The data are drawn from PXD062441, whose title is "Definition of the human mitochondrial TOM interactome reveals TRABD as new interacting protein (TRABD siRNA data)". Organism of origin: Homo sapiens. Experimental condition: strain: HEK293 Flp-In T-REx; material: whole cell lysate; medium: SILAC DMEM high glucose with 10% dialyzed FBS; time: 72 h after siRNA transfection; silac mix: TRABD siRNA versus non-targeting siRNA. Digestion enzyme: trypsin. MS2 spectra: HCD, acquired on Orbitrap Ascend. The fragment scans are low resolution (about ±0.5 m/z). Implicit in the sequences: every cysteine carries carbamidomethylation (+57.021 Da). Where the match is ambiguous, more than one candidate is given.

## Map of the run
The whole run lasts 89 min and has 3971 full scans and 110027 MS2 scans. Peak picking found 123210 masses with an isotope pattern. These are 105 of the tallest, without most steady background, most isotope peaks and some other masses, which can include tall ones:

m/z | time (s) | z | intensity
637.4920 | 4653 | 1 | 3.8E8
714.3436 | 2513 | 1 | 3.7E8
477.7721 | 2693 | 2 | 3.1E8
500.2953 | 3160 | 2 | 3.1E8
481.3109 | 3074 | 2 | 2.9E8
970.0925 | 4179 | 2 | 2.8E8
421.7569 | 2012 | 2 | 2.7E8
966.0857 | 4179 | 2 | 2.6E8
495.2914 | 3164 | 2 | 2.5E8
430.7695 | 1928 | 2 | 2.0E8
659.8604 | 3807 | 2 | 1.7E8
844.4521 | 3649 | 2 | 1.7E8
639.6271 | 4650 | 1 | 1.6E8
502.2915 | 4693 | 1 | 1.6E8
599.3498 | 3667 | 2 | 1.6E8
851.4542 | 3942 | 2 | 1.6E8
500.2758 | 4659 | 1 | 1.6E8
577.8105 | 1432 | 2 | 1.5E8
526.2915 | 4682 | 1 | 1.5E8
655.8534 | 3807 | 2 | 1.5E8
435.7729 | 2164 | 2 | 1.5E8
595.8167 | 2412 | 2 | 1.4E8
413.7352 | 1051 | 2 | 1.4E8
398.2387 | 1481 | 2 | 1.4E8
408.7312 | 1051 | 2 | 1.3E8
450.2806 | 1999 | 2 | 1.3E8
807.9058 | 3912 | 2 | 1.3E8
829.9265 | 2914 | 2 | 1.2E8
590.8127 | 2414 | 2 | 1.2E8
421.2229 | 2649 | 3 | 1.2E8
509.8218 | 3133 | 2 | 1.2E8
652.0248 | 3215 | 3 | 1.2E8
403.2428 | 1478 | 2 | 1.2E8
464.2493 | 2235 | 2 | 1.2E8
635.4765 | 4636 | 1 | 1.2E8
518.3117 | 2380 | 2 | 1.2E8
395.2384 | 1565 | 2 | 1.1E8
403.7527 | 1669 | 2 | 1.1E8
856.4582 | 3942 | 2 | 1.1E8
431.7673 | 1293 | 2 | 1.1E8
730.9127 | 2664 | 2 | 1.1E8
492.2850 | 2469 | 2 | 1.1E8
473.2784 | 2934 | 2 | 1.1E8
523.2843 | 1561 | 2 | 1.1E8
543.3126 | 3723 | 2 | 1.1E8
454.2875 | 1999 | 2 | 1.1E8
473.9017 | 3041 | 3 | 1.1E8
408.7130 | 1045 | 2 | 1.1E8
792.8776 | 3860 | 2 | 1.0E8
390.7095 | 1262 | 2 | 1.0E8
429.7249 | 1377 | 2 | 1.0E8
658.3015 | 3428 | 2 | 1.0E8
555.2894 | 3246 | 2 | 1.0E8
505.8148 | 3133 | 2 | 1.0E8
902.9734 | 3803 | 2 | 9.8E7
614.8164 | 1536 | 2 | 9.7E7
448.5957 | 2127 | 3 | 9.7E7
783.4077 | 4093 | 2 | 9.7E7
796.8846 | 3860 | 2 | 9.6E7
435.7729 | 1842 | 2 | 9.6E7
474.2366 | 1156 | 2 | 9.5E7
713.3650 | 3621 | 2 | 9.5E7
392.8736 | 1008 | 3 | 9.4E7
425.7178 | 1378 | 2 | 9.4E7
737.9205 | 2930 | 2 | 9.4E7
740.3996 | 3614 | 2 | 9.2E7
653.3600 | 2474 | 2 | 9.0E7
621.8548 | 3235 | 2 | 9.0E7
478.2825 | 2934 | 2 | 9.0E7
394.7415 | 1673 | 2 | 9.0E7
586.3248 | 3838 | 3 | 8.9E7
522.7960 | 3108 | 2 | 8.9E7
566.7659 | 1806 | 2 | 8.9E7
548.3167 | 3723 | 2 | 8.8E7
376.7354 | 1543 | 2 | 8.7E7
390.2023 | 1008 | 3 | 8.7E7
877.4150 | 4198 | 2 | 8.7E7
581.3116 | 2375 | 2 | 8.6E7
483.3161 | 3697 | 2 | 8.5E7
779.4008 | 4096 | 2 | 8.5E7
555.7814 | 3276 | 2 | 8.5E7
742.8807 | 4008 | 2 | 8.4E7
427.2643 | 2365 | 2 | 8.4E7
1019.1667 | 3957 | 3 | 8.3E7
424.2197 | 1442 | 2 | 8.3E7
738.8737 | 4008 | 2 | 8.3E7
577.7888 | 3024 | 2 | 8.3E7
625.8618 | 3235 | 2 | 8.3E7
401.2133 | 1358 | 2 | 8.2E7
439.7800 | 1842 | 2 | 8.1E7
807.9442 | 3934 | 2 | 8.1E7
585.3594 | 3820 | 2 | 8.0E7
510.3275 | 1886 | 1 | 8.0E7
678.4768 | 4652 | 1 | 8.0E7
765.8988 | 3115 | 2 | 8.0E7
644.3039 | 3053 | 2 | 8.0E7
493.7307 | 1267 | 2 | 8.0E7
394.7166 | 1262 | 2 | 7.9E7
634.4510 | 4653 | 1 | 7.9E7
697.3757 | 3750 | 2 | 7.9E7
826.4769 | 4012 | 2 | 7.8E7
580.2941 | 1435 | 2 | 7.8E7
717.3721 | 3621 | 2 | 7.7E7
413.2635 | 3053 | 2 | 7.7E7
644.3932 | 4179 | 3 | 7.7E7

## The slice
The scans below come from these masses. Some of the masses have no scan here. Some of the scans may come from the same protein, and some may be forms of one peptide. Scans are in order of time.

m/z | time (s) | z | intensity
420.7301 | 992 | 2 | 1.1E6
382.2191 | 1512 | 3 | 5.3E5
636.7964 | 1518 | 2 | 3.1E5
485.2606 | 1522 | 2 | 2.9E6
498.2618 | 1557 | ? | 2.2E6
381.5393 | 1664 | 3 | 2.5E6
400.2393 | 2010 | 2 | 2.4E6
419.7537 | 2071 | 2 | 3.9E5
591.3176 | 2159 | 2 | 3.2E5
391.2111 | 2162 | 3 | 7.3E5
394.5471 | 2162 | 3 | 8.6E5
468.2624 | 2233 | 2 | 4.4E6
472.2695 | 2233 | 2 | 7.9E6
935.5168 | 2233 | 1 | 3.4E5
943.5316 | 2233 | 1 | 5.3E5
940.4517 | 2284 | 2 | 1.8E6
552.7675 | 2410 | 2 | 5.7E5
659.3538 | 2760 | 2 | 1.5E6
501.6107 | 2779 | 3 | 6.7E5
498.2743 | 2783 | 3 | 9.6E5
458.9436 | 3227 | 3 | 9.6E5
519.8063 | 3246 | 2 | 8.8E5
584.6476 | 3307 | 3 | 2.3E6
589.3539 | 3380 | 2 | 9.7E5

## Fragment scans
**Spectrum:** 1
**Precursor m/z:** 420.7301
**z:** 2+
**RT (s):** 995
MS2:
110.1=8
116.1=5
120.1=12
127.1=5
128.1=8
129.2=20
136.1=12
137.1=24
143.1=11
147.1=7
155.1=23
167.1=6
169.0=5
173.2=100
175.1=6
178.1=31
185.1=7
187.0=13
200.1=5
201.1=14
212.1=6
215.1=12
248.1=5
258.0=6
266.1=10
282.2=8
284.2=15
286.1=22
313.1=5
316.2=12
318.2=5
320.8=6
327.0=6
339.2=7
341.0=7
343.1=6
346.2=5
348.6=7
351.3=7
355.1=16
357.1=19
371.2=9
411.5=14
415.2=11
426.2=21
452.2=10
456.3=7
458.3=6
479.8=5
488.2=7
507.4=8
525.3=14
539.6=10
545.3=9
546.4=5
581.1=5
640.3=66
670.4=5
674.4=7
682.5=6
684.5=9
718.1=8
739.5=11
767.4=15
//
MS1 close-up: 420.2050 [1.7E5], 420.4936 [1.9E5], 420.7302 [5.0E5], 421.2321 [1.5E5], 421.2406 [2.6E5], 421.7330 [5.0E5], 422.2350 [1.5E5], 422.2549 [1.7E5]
Fragment matches: 173.2 [a2]; 640.3 [y6]; 137.1 [y1-H2O]; 155.1 [y1]; 426.2 [y4]; 355.1 [y3]; 284.2 [y2]; 525.3 [y5]; 201.1 [b2]; 316.2 [b3]; 415.2 [b4]; 739.5 [y7]; 458.3 [a5]
Likeliest peptide: TVDVAAEK(+8)
Confidence: 0.99
Other possibilities: none found

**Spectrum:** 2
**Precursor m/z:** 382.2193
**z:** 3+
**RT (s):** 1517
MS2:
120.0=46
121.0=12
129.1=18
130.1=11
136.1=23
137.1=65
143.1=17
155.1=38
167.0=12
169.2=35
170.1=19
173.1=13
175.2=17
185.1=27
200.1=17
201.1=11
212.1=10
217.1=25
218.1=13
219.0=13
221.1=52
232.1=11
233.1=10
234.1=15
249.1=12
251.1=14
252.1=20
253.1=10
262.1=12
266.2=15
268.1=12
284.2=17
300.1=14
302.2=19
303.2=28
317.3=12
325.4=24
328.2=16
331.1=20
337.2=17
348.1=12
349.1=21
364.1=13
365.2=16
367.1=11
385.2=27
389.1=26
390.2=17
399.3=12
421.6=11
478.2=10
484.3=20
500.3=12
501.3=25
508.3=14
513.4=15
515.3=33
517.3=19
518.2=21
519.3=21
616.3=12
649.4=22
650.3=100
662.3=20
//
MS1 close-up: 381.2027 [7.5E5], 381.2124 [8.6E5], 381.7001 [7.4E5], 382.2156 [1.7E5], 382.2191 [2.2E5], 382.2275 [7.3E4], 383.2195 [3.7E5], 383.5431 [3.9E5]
Fragment matches: 169.2 [b3 2+]; 385.2 [y3]; 185.1 [y1]; 331.1 [b6 2+]; 484.3 [y4]; 337.2 [b3]; 200.1 [b2]; 284.2 [y2]
Likeliest peptide: AQHPNIVTVR(+10)
Confidence: 0.55
Other possibilities: none found

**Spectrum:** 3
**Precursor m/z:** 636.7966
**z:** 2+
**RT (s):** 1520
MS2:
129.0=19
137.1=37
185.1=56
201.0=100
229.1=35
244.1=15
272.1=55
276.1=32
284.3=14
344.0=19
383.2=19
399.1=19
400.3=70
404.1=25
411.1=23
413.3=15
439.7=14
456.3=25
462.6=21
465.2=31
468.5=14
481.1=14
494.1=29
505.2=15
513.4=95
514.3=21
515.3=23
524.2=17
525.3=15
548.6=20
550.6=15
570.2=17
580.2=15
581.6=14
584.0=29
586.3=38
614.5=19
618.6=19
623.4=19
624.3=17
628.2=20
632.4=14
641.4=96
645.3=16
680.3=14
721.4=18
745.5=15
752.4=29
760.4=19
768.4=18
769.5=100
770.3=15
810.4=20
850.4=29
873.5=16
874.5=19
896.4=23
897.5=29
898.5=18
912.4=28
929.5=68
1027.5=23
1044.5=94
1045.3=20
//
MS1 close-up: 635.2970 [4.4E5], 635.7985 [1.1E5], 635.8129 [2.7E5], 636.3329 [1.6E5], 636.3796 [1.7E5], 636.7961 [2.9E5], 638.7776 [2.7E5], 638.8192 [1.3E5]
Fragment matches: 201.0 [a2]; 769.5 [y6]; 641.4 [y5]; 513.4 [y4]; 1044.5 [y8]; 400.3 [y3]; 929.5 [y7]; 185.1 [y1]; 272.1 [y2]; 229.1 [b2]; 465.2 [y7 2+]; 912.4 [y7-NH3]; 1027.5 [y8-NH3]; 514.3 [y4 13C]; 623.4 [y5-H2O]; 760.4 [b6]; 873.5 [b7]; 770.3 [y6 13C]; 632.4 [b5]
Likeliest peptide: DLDCQQLQSR(+10)
Confidence: 0.99
Other possibilities: none found

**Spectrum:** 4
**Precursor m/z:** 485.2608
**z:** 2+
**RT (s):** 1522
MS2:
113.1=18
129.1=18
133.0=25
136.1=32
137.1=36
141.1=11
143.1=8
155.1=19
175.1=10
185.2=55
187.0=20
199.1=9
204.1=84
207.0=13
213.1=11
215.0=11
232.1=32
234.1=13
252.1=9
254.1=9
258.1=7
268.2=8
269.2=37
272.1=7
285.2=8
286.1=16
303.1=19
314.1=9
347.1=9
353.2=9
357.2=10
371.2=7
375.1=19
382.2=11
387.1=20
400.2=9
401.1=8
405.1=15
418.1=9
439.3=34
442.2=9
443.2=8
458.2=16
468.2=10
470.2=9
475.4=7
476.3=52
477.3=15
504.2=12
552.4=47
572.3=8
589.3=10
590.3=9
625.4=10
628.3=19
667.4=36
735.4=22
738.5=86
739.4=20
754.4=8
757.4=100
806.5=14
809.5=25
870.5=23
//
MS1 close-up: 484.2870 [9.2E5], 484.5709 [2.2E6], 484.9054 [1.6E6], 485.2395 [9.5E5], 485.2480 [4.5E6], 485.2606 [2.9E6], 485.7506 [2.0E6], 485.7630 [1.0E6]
Fragment matches: 757.4 [y6]; 185.2 [a2]; 476.3 [precursor-H2O 2+]; 137.1 [y1-H2O]; 870.5 [y7]; 628.3 [y5]; 155.1 [y1]; 213.1 [b2]; 468.2 [y4]; 254.1 [y2]; 353.2 [y3]
Likeliest peptide: VIECDVVK(+8)
Confidence: 0.99
Other possibilities: none found

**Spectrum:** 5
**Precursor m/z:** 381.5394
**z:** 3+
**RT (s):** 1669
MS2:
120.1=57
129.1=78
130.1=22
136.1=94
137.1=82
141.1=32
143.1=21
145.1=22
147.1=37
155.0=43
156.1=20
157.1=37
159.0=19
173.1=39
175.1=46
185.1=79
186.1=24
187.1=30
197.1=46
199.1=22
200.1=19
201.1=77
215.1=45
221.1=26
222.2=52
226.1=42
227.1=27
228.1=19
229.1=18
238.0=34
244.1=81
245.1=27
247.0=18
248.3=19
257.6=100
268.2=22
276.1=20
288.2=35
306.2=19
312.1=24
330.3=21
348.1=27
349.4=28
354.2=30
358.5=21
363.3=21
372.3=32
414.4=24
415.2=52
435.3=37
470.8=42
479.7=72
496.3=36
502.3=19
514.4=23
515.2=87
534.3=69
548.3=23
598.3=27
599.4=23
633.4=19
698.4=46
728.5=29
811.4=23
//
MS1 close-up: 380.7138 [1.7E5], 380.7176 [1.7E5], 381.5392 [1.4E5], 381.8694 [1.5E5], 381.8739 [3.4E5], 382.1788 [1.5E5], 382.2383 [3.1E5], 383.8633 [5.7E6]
Fragment matches: 136.1 [Imm-Y]; 515.2 [y8 2+]; 185.1 [y1 or b2]; 479.7 [y7 2+ or b8 2+]; 415.2 [y6 2+]; 157.1 [a2]; 496.3 [y3-H2O or b5-H2O]; 514.4 [y3 or b5]; 306.2 [b6-H2O 2+ or y4-H2O 2+]
Likeliest peptide: LAELSDYR(+10)R(+10)
Confidence: 0.99
Other possibilities: none found

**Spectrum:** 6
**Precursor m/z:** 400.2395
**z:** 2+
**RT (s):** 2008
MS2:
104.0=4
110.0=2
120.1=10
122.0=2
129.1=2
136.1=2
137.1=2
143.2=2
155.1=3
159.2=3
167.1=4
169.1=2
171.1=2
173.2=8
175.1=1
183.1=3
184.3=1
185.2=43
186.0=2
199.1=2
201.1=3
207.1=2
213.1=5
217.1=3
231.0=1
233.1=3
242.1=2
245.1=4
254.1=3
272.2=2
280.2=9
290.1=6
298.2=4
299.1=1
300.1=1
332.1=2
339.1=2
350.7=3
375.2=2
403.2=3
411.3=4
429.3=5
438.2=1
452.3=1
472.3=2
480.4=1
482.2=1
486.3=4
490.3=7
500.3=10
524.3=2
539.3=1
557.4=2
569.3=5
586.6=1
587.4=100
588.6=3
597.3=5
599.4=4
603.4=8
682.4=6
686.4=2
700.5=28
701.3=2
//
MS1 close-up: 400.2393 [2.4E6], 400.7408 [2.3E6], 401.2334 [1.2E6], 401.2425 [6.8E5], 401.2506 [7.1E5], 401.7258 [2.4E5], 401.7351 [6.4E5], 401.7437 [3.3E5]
Fragment matches: 587.4 [y5]; 185.2 [y1 or a2]; 700.5 [y6]; 500.3 [y4]; 280.2 [y2-H2O]; 682.4 [y6-H2O]; 597.3 [b6-H2O]; 429.3 [y3]; 213.1 [b2]; 569.3 [y5-H2O]; 411.3 [y3-H2O]; 298.2 [y2]; 167.1 [y1-H2O]; 104.0 [Imm-M]; 350.7 [y6 2+]; 272.2 [a3]; 701.3 [y6 13C]
Likeliest peptide: VLSAMIR(+10)
Confidence: 0.99
Other possibilities: none found

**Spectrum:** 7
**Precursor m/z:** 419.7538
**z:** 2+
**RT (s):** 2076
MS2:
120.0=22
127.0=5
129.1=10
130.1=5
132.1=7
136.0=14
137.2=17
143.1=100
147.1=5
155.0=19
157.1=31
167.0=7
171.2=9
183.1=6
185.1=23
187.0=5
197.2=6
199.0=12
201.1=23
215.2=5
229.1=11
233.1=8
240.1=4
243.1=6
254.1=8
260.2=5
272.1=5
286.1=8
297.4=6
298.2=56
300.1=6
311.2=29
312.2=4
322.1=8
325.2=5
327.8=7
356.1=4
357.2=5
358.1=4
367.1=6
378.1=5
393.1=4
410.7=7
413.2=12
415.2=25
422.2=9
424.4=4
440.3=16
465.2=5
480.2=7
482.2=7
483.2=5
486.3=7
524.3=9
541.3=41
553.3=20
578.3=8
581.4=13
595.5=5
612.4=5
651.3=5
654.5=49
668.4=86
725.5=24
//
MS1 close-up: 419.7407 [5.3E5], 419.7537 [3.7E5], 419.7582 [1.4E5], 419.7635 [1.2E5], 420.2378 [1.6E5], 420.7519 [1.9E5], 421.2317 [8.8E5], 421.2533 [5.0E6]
Fragment matches: 298.2 [y2 or b3]; 654.5 [y5]; 541.3 [y4]; 157.1 [a2]; 185.1 [y1 or b2]; 413.2 [y3]; 524.3 [b5-NH3 or y4-NH3]
Likeliest peptide: ALIQDIR(+10)
Confidence: 0.30
Other possibilities: AILQDLR(+10) (confidence 0.30); ALLQDLR(+10) (confidence 0.30)
These differ only by I and L, which have the same mass.

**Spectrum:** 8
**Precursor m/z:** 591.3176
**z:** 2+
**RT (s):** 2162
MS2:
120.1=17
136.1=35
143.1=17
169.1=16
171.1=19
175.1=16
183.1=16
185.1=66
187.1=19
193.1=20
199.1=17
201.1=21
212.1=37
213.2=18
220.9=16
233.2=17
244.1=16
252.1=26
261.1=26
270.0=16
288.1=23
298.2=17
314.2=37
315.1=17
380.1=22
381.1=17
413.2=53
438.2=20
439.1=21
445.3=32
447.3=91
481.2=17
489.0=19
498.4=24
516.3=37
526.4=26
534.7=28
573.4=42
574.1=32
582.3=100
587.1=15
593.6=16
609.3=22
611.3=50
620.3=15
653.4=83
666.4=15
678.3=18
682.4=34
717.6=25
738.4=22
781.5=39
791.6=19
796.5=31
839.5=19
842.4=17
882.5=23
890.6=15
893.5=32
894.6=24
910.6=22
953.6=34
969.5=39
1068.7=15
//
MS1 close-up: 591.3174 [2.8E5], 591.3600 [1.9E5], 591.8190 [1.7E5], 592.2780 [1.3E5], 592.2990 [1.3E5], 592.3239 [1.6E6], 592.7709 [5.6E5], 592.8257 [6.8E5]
Fragment matches: 582.3 [precursor-H2O 2+]; 653.4 [y5]; 185.1 [y1]; 781.5 [y6]; 516.3 [y4]; 445.3 [y3]; 498.4 [y4-H2O or y8 2+]; 894.6 [y7]; 288.1 [b3]; 187.1 [b2]; 298.2 [y2]; 120.1 [Imm-F]; 169.1 [b2-H2O]; 666.4 [b6]
Likeliest peptide: EGTLQHAFLR(+10)
Confidence: 0.99
Other possibilities: none found

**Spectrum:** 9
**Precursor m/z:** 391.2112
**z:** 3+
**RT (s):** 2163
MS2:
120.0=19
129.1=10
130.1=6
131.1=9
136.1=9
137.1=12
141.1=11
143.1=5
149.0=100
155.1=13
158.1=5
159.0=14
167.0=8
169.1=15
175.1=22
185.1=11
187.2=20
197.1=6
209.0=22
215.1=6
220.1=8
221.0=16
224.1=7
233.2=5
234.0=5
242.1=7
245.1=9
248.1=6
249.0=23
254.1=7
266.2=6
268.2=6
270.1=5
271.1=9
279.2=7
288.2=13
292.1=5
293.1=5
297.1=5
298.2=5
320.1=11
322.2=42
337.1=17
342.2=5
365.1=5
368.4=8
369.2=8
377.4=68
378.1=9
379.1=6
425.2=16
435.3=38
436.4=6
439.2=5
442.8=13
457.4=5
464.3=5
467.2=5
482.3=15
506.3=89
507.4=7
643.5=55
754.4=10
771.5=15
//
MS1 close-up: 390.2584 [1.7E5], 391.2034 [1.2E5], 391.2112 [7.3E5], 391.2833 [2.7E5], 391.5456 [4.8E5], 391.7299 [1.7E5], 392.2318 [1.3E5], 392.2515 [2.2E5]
Relative to scan 8, this peptide measures about 10.01 Da lighter. Recurring here: scan 8's b2. Moved by the same mass: that scan's y1 to 175.1, y3 to 435.3, y4 to 506.3, y5 to 643.5, y6 to 771.5.
Fragment matches: 506.3 [y4]; 643.5 [y5]; 322.2 [y5 2+]; 435.3 [y3]; 175.1 [y1]; 187.2 [b2]; 120.0 [Imm-F]; 169.1 [b2-H2O]; 771.5 [y6]; 442.8 [b8 2+ or y7 2+]; 288.2 [b3 or y2]; 754.4 [y6-NH3]; 271.1 [y2-NH3 or b3-NH3]; 369.2 [b7 2+]; 507.4 [y4 13C]; 436.4 [y3 13C]; 270.1 [b3-H2O]; 158.1 [y1-NH3]
Likeliest peptide: EGTLQHAFLR
Confidence: 0.99
Other possibilities: none found

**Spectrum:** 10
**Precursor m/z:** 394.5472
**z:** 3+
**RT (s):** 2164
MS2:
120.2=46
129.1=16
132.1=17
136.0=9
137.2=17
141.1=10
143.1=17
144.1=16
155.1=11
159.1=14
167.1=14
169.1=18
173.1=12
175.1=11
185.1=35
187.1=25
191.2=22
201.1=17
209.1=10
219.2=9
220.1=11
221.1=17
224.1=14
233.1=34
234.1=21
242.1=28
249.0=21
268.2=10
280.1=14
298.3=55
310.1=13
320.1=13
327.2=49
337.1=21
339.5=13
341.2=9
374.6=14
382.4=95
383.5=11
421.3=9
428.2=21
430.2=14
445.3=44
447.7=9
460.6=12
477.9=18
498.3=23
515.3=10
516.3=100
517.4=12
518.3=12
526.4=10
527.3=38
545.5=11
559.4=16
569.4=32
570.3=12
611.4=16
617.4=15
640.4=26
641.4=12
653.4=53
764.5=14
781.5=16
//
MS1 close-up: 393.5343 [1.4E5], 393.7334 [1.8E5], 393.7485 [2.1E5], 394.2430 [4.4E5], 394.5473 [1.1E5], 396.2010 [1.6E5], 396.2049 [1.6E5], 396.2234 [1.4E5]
The same neutral mass as scan 8, in a different charge state and at about the same time. The peaks in common include that scan's b2, y1, y2, y3, y4, y5 and y6.
Fragment matches: 516.3 [y4]; 298.3 [y2]; 653.4 [y5]; 327.2 [y5 2+]; 120.2 [Imm-F]; 445.3 [y3]; 185.1 [y1]; 187.1 [b2]; 498.3 [y8 2+ or y4-H2O]; 428.2 [y3-NH3]; 169.1 [b2-H2O]; 781.5 [y6]; 167.1 [y1-H2O]; 159.1 [a2]; 517.4 [y4 13C]; 447.7 [y7 2+]
Likeliest peptide: EGTLQHAFLR(+10)
Confidence: 0.99
Other possibilities: none found

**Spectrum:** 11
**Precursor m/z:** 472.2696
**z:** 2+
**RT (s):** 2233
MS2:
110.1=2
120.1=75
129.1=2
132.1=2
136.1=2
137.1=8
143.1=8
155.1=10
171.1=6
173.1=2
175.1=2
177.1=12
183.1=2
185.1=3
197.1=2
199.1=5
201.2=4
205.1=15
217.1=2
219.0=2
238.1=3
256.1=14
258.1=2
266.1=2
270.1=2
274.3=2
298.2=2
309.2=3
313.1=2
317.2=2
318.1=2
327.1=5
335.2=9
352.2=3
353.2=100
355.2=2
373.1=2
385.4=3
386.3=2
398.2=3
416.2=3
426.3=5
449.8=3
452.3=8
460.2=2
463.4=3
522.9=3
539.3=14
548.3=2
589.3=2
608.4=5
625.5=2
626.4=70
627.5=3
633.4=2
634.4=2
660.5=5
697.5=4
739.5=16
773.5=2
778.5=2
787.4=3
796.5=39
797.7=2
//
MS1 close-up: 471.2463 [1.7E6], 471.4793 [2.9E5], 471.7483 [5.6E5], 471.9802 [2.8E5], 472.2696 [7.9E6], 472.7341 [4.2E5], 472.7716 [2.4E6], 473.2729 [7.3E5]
Fragment matches: 353.2 [y3]; 626.4 [y6]; 796.5 [y8]; 739.5 [y7]; 205.1 [b2]; 539.3 [y5]; 256.1 [y2]; 177.1 [a2]; 155.1 [y1]; 335.2 [y3-H2O]; 452.3 [y4]; 137.1 [y1-H2O]; 608.4 [y6-H2O]; 463.4 [precursor-H2O 2+]; 627.5 [y6 13C]; 778.5 [y8-H2O]; 270.1 [y5 2+]
Likeliest peptide: FGISSVPTK(+8)
Confidence: 0.99
Other possibilities: none found

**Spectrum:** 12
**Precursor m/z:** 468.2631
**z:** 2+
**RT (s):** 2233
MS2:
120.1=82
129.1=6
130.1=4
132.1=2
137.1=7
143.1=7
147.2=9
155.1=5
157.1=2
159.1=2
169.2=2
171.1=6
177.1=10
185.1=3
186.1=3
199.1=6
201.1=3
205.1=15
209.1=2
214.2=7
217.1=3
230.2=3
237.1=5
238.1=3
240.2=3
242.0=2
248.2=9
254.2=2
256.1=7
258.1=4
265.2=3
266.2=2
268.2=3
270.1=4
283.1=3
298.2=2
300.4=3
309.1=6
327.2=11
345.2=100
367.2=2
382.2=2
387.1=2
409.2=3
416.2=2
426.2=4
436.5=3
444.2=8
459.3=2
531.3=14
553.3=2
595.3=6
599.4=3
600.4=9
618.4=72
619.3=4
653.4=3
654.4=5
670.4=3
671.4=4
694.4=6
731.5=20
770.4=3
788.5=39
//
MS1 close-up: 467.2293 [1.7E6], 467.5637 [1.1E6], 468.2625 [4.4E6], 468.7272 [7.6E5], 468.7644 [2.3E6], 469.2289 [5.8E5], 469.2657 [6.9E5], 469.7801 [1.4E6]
Against scan 11, the neutral mass is about 8.01 Da lighter. Shared peaks include scan 11's b2. Shifted by that mass: that scan's y1 to 147.2, y2 to 248.2, y3 to 345.2, y4 to 444.2, y5 to 531.3.
Fragment matches: 345.2 [y3]; 618.4 [y6]; 788.5 [y8]; 731.5 [y7]; 205.1 [b2]; 531.3 [y5]; 327.2 [y3-H2O]; 177.1 [a2]; 147.2 [y1]; 248.2 [y2]; 600.4 [y6-H2O]; 444.2 [y4]; 129.1 [y1-H2O]; 619.3 [y6 13C]; 230.2 [y2-H2O]; 670.4 [b7-H2O]; 770.4 [y8-H2O]
Likeliest peptide: FGISSVPTK
Confidence: 0.99
Other possibilities: none found

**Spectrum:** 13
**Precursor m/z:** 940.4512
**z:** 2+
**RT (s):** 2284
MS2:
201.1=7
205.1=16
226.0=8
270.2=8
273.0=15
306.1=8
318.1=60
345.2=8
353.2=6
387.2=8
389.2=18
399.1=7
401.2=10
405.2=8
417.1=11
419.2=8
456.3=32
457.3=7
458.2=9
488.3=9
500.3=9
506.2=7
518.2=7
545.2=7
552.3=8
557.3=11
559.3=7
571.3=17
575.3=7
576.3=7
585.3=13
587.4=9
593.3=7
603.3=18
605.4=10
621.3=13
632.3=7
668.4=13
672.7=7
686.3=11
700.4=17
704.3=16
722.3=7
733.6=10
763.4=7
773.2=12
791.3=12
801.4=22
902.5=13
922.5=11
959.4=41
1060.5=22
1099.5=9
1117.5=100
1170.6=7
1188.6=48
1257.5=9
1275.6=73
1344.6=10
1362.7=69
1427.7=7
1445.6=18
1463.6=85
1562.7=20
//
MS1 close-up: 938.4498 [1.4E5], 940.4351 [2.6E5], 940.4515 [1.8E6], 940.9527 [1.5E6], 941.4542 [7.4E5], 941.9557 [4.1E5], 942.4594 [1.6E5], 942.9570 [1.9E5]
Fragment matches: 1117.5 [y11]; 1463.6 [y15]; 1275.6 [y13]; 1362.7 [y14]; 318.1 [b3]; 1188.6 [y12]; 959.4 [y9]; 456.3 [y4]; 1060.5 [y10]; 801.4 [y7]; 1562.7 [y16]; 389.2 [a4]; 1445.6 [y15-H2O]; 700.4 [y6]; 571.3 [y5]; 205.1 [b2]; 902.5 [y8]; 417.1 [b4]; 1344.6 [y14-H2O]; 605.4 [b6]; 500.3 [b5-H2O]; 587.4 [b6-H2O]; 1099.5 [y11-H2O]; 1257.5 [y13-H2O]; 226.0 [y2]; 518.2 [b5]; 763.4 [b8]; 1170.6 [y12-H2O]; 457.3 [y4 13C]; 559.3 [y11 2+]
Likeliest peptide: FGIVTSSAGTGTTEDTEAK(+8)
Confidence: 0.99
Other possibilities: none found

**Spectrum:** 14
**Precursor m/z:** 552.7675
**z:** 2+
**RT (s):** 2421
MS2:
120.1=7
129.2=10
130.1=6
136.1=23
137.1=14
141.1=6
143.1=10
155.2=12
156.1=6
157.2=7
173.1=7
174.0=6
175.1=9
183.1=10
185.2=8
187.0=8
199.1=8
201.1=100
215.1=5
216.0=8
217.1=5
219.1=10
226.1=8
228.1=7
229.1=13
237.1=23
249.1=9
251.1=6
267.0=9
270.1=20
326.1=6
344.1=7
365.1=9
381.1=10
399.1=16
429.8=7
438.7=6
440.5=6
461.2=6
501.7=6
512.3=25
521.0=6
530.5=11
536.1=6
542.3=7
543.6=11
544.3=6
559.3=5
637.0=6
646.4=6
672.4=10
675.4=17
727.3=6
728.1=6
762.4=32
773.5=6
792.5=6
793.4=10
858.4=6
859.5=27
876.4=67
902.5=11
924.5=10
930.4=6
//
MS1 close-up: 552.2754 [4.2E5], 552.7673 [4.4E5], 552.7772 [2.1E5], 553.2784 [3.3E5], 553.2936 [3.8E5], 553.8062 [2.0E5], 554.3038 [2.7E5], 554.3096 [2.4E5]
Fragment matches: 201.1 [a2]; 876.4 [y7]; 762.4 [y6]; 859.5 [y7-NH3]; 512.3 [y4]; 136.1 [Imm-Y]; 270.1 [y2]; 675.4 [y5]; 399.1 [y3]; 229.1 [b2]; 155.2 [y1]; 543.6 [precursor-H2O 2+]; 381.1 [y3-H2O]; 858.4 [y7-H2O]; 326.1 [b3-NH3]; 438.7 [y7 2+]
Likeliest peptide: DLNSYLEDK(+8)
Confidence: 0.99
Other possibilities: none found

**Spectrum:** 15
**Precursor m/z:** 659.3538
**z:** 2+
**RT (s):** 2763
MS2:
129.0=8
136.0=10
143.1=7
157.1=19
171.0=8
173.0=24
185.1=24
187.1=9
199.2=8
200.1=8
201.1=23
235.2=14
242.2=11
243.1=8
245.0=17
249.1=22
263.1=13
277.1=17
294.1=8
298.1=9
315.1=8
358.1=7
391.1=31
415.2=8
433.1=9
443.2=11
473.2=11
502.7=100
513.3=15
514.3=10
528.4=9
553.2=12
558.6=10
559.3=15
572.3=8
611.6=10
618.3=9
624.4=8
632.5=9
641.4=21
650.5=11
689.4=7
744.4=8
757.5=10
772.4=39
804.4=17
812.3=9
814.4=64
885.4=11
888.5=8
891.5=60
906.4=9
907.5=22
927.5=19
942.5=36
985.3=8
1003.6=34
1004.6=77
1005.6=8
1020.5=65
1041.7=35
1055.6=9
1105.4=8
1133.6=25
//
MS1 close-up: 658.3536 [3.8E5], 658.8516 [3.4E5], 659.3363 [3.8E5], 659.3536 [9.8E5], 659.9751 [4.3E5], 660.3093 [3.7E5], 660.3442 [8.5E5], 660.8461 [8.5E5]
Fragment matches: 1020.5 [y8]; 891.5 [y7]; 1133.6 [y9 or b10]; 185.1 [y1 or b2]; 641.4 [y5]; 804.4 [y6]; 513.3 [y4]; 650.5 [precursor-H2O 2+]; 136.0 [Imm-Y]; 298.1 [b3]
Likeliest peptide: ALIESYQNLTR(+10)
Confidence: 0.99
Other possibilities: none found

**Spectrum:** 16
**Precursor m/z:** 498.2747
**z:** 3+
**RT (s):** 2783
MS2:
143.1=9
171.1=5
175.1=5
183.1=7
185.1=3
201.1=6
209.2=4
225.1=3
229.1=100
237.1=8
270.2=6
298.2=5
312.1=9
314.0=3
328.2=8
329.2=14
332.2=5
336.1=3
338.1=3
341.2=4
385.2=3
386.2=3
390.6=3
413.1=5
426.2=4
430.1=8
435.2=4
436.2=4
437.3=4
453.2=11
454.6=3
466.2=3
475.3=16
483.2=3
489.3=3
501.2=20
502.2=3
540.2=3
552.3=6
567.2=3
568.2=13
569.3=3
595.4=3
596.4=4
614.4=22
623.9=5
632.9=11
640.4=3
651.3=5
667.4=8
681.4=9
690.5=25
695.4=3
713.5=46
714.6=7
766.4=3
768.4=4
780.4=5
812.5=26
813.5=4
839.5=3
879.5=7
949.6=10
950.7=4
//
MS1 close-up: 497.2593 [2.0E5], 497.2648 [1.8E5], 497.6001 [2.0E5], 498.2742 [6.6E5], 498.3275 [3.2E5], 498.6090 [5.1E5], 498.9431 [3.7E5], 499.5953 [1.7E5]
Fragment matches: 229.1 [b2]; 713.5 [y7]; 812.5 [y8]; 690.5 [y13 2+]; 614.4 [y6]; 501.2 [y5]; 475.3 [y9 2+]; 329.2 [y3]; 632.9 [y12 2+]; 949.6 [y9]; 681.4 [b6]; 312.1 [y3-NH3]; 714.6 [y7 13C]; 879.5 [b8]; 780.4 [b7]; 175.1 [y1]; 813.5 [y8 13C]; 596.4 [y6-H2O]; 950.7 [y9 13C]; 695.4 [y7-H2O]; 502.2 [y5 13C]
Likeliest peptide: LDDTVHVVIATPGR
Confidence: 0.99
Other possibilities: none found

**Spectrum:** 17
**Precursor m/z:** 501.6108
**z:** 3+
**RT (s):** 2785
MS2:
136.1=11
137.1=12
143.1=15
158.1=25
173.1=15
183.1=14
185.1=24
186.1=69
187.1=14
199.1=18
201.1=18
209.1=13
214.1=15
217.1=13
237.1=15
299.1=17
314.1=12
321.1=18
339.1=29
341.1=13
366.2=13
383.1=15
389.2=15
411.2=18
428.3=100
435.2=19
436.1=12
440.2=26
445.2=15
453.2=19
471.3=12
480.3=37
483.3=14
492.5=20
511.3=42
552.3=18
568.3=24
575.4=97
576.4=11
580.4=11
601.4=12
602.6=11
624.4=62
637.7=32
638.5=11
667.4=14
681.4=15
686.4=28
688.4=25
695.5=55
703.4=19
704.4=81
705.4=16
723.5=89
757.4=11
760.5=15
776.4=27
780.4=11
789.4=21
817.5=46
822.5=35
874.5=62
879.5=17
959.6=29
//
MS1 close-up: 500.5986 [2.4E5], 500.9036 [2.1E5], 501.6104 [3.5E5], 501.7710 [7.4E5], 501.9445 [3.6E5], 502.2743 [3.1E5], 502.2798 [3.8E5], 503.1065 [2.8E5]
Compared with scan 16, this peptide measures about 10.01 Da heavier. Shared peaks include scan 16's b6, b7 and b8. Shifted by that mass: scan 16's y1 to 185.1, y3 to 339.1, y5 to 511.3, y6 to 624.4, y7 to 723.5.
Fragment matches: 723.5 [y7]; 624.4 [y6]; 695.5 [y13 2+]; 511.3 [y5]; 480.3 [y9 2+]; 822.5 [y8]; 637.7 [y12 2+]; 959.6 [y9]; 339.1 [y3]; 440.2 [y4]; 185.1 [y1]; 201.1 [a2]; 879.5 [b8]; 445.2 [b4]; 681.4 [b6]; 341.1 [b6 2+]; 580.4 [y11 2+]; 780.4 [b7]
Likeliest peptide: LDDTVHVVIATPGR(+10)
Confidence: 0.99
Other possibilities: none found

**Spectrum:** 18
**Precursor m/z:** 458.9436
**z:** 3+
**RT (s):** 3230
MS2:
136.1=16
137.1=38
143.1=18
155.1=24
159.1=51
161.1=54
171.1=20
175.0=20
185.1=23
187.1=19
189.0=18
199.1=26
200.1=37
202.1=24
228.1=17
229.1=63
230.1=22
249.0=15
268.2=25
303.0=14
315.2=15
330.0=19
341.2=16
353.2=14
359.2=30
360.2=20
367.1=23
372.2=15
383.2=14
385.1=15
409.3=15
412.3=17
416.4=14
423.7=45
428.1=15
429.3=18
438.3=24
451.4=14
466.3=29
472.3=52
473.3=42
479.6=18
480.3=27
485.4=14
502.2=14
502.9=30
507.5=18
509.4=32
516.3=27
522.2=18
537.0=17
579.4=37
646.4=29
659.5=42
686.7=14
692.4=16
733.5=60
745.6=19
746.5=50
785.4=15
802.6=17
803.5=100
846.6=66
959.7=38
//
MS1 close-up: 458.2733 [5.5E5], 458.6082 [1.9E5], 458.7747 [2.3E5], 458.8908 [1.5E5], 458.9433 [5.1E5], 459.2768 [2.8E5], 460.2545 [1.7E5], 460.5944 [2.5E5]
Fragment matches: 846.6 [y8]; 733.5 [y7]; 161.1 [a2]; 423.7 [y8 2+]; 137.1 [y1-H2O]; 959.7 [y9]; 509.4 [y5]; 646.4 [y6]; 480.3 [y9 2+]; 268.2 [y2]; 438.3 [y4]; 155.1 [y1]; 171.1 [b2-H2O]; 189.0 [b2]; 537.0 [y10 2+]; 416.4 [b4]
Likeliest peptide: TSNLLLSHAGILK(+8)
Confidence: 0.99
Other possibilities: none found

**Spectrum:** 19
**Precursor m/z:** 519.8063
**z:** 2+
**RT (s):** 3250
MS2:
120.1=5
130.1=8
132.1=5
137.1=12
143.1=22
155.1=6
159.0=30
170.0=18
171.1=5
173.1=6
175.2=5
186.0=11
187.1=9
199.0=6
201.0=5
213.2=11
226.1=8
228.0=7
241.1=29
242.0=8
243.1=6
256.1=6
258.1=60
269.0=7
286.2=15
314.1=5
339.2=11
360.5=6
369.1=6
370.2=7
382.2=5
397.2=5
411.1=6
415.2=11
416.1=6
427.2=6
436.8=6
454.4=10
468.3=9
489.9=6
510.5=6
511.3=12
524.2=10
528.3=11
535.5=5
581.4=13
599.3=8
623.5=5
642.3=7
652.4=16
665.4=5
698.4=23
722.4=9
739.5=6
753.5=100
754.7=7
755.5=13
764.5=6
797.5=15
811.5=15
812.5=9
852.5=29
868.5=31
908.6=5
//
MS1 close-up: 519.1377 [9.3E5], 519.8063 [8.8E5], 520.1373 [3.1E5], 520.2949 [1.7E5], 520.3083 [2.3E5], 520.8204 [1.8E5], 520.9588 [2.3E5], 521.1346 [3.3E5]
Fragment matches: 753.5 [y7]; 258.1 [a2]; 852.5 [y8]; 652.4 [y6]; 286.2 [b2]; 581.4 [y5]; 137.1 [y1-H2O]; 339.2 [y3]; 468.3 [y4]; 226.1 [y2]; 754.7 [y7 13C]; 155.1 [y1]; 369.1 [b3-H2O]
Likeliest peptide: WVTALELAK(+8)
Confidence: 0.99
Other possibilities: none found

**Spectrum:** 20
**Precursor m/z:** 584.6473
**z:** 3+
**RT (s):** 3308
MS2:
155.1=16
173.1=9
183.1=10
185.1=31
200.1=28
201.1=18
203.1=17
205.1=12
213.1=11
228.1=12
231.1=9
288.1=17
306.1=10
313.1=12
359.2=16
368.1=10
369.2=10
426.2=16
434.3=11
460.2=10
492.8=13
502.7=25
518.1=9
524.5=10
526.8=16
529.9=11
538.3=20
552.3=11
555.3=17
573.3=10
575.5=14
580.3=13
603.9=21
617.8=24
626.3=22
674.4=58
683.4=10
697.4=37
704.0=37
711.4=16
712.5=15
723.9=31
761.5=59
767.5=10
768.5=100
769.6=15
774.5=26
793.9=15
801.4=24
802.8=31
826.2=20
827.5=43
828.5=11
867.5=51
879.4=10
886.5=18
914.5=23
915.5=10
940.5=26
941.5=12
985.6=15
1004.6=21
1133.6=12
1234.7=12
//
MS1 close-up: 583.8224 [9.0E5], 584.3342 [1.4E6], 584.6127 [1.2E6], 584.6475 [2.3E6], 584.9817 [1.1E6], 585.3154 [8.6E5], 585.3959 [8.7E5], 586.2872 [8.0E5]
Fragment matches: 768.5 [y8]; 674.4 [y13 2+]; 867.5 [y9]; 697.4 [y7]; 802.8 [y16 2+]; 185.1 [y1]; 723.9 [y14 2+]; 774.5 [y15 2+]; 502.7 [y10 2+]; 617.8 [y12 2+]; 626.3 [y6]; 1004.6 [y10]; 538.3 [y5-NH3]; 555.3 [y5]; 288.1 [b3-H2O]; 426.2 [y4]; 711.4 [b14-H2O 2+]; 769.6 [y8 13C]; 492.8 [b9 2+]; 313.1 [y3]; 1133.6 [y11]; 1234.7 [y12]; 205.1 [b2]; 434.3 [y9 2+ or b8-H2O 2+]; 306.1 [b3]
Likeliest peptide: FGTVLTEHVAAAELGAR(+10)
Confidence: 0.99
Other possibilities: none found

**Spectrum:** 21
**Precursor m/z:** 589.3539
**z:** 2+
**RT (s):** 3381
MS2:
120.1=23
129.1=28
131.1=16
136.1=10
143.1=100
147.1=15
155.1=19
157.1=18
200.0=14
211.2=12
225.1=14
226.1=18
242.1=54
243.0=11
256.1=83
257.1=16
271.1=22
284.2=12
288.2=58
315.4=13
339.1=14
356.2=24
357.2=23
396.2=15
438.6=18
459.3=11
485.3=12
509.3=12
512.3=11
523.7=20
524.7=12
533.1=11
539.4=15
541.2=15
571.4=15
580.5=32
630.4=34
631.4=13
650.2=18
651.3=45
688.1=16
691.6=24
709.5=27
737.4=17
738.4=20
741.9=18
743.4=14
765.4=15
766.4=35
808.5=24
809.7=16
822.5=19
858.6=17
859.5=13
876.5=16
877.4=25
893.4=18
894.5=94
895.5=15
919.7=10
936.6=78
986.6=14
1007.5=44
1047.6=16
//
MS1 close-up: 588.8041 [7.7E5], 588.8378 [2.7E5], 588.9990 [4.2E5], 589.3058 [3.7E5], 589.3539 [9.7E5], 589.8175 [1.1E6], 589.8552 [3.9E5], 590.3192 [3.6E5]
Fragment matches: 936.6 [y8]; 242.1 [b2]; 651.3 [b6-H2O]; 709.5 [y6]; 356.2 [b3]; 822.5 [y7]; 155.1 [y1]; 1047.6 [y9-NH3]; 765.4 [b7-NH3]; 396.2 [y3]; 225.1 [b2-NH3]; 509.3 [y4]
Likeliest peptide: IQNLEALLQK(+8)
Confidence: 0.99
Other possibilities: none found

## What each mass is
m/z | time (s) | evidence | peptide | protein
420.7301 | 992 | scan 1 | TVDVAAEK(+8) | SARNP
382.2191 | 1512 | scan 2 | AQHPNIVTVR(+10) (uncertain) | CDK11A (or a close relative), if the peptide is right
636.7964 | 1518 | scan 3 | DLDCQQLQSR(+10) | EEA1
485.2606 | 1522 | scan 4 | VIECDVVK(+8) | RBM14
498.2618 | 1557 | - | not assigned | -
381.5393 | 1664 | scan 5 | LAELSDYR(+10)R(+10) | RBM14
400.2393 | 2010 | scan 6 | VLSAMIR(+10) | DNPH1
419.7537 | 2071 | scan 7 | ALIQDIR(+10) (I or L uncertain) | BNIP1 (or a close relative)
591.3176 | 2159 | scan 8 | EGTLQHAFLR(+10) | NCLN
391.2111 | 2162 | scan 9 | EGTLQHAFLR | NCLN
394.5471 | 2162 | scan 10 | EGTLQHAFLR(+10) | NCLN
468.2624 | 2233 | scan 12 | FGISSVPTK | SARNP
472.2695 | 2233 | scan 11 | FGISSVPTK(+8) | SARNP
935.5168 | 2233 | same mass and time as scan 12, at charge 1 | FGISSVPTK | SARNP
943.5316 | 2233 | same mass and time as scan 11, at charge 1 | FGISSVPTK(+8) | SARNP
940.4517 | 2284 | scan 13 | FGIVTSSAGTGTTEDTEAK(+8) | SARNP
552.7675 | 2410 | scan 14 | DLNSYLEDK(+8) | EEF1E1
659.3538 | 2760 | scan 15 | ALIESYQNLTR(+10) | ABI1
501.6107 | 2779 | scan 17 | LDDTVHVVIATPGR(+10) | DDX6
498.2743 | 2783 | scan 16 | LDDTVHVVIATPGR | DDX6
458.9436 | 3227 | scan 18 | TSNLLLSHAGILK(+8) | CDK11A (or a close relative)
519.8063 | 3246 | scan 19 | WVTALELAK(+8) | OSBP
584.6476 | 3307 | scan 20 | FGTVLTEHVAAAELGAR(+10) | DNPH1
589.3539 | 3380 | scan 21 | IQNLEALLQK(+8) | EEA1

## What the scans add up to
- Scans 1, 11, 12 and 13: 3 peptides of SAP domain-containing ribonucleoprotein (SARNP, P82979). These scans cover residues 81-88, 127-135 and 181-199 of its 210 residues.
- Scans 3 and 21: 2 peptides of Early endosome antigen 1 (EEA1, Q15075). These scans cover residues 343-352 and 525-534 of its 1411 residues.
- Scans 4 and 5: 2 peptides of RNA-binding protein 14 (RBM14, Q96PK6). These scans cover residues 105-112 and 608-616 of its 669 residues.
- Scans 6 and 20: 2 peptides of 5-hydroxymethyl-dUMP N-hydrolase (DNPH1, O43598). These scans cover residues 49-65 and 126-132 of its 174 residues.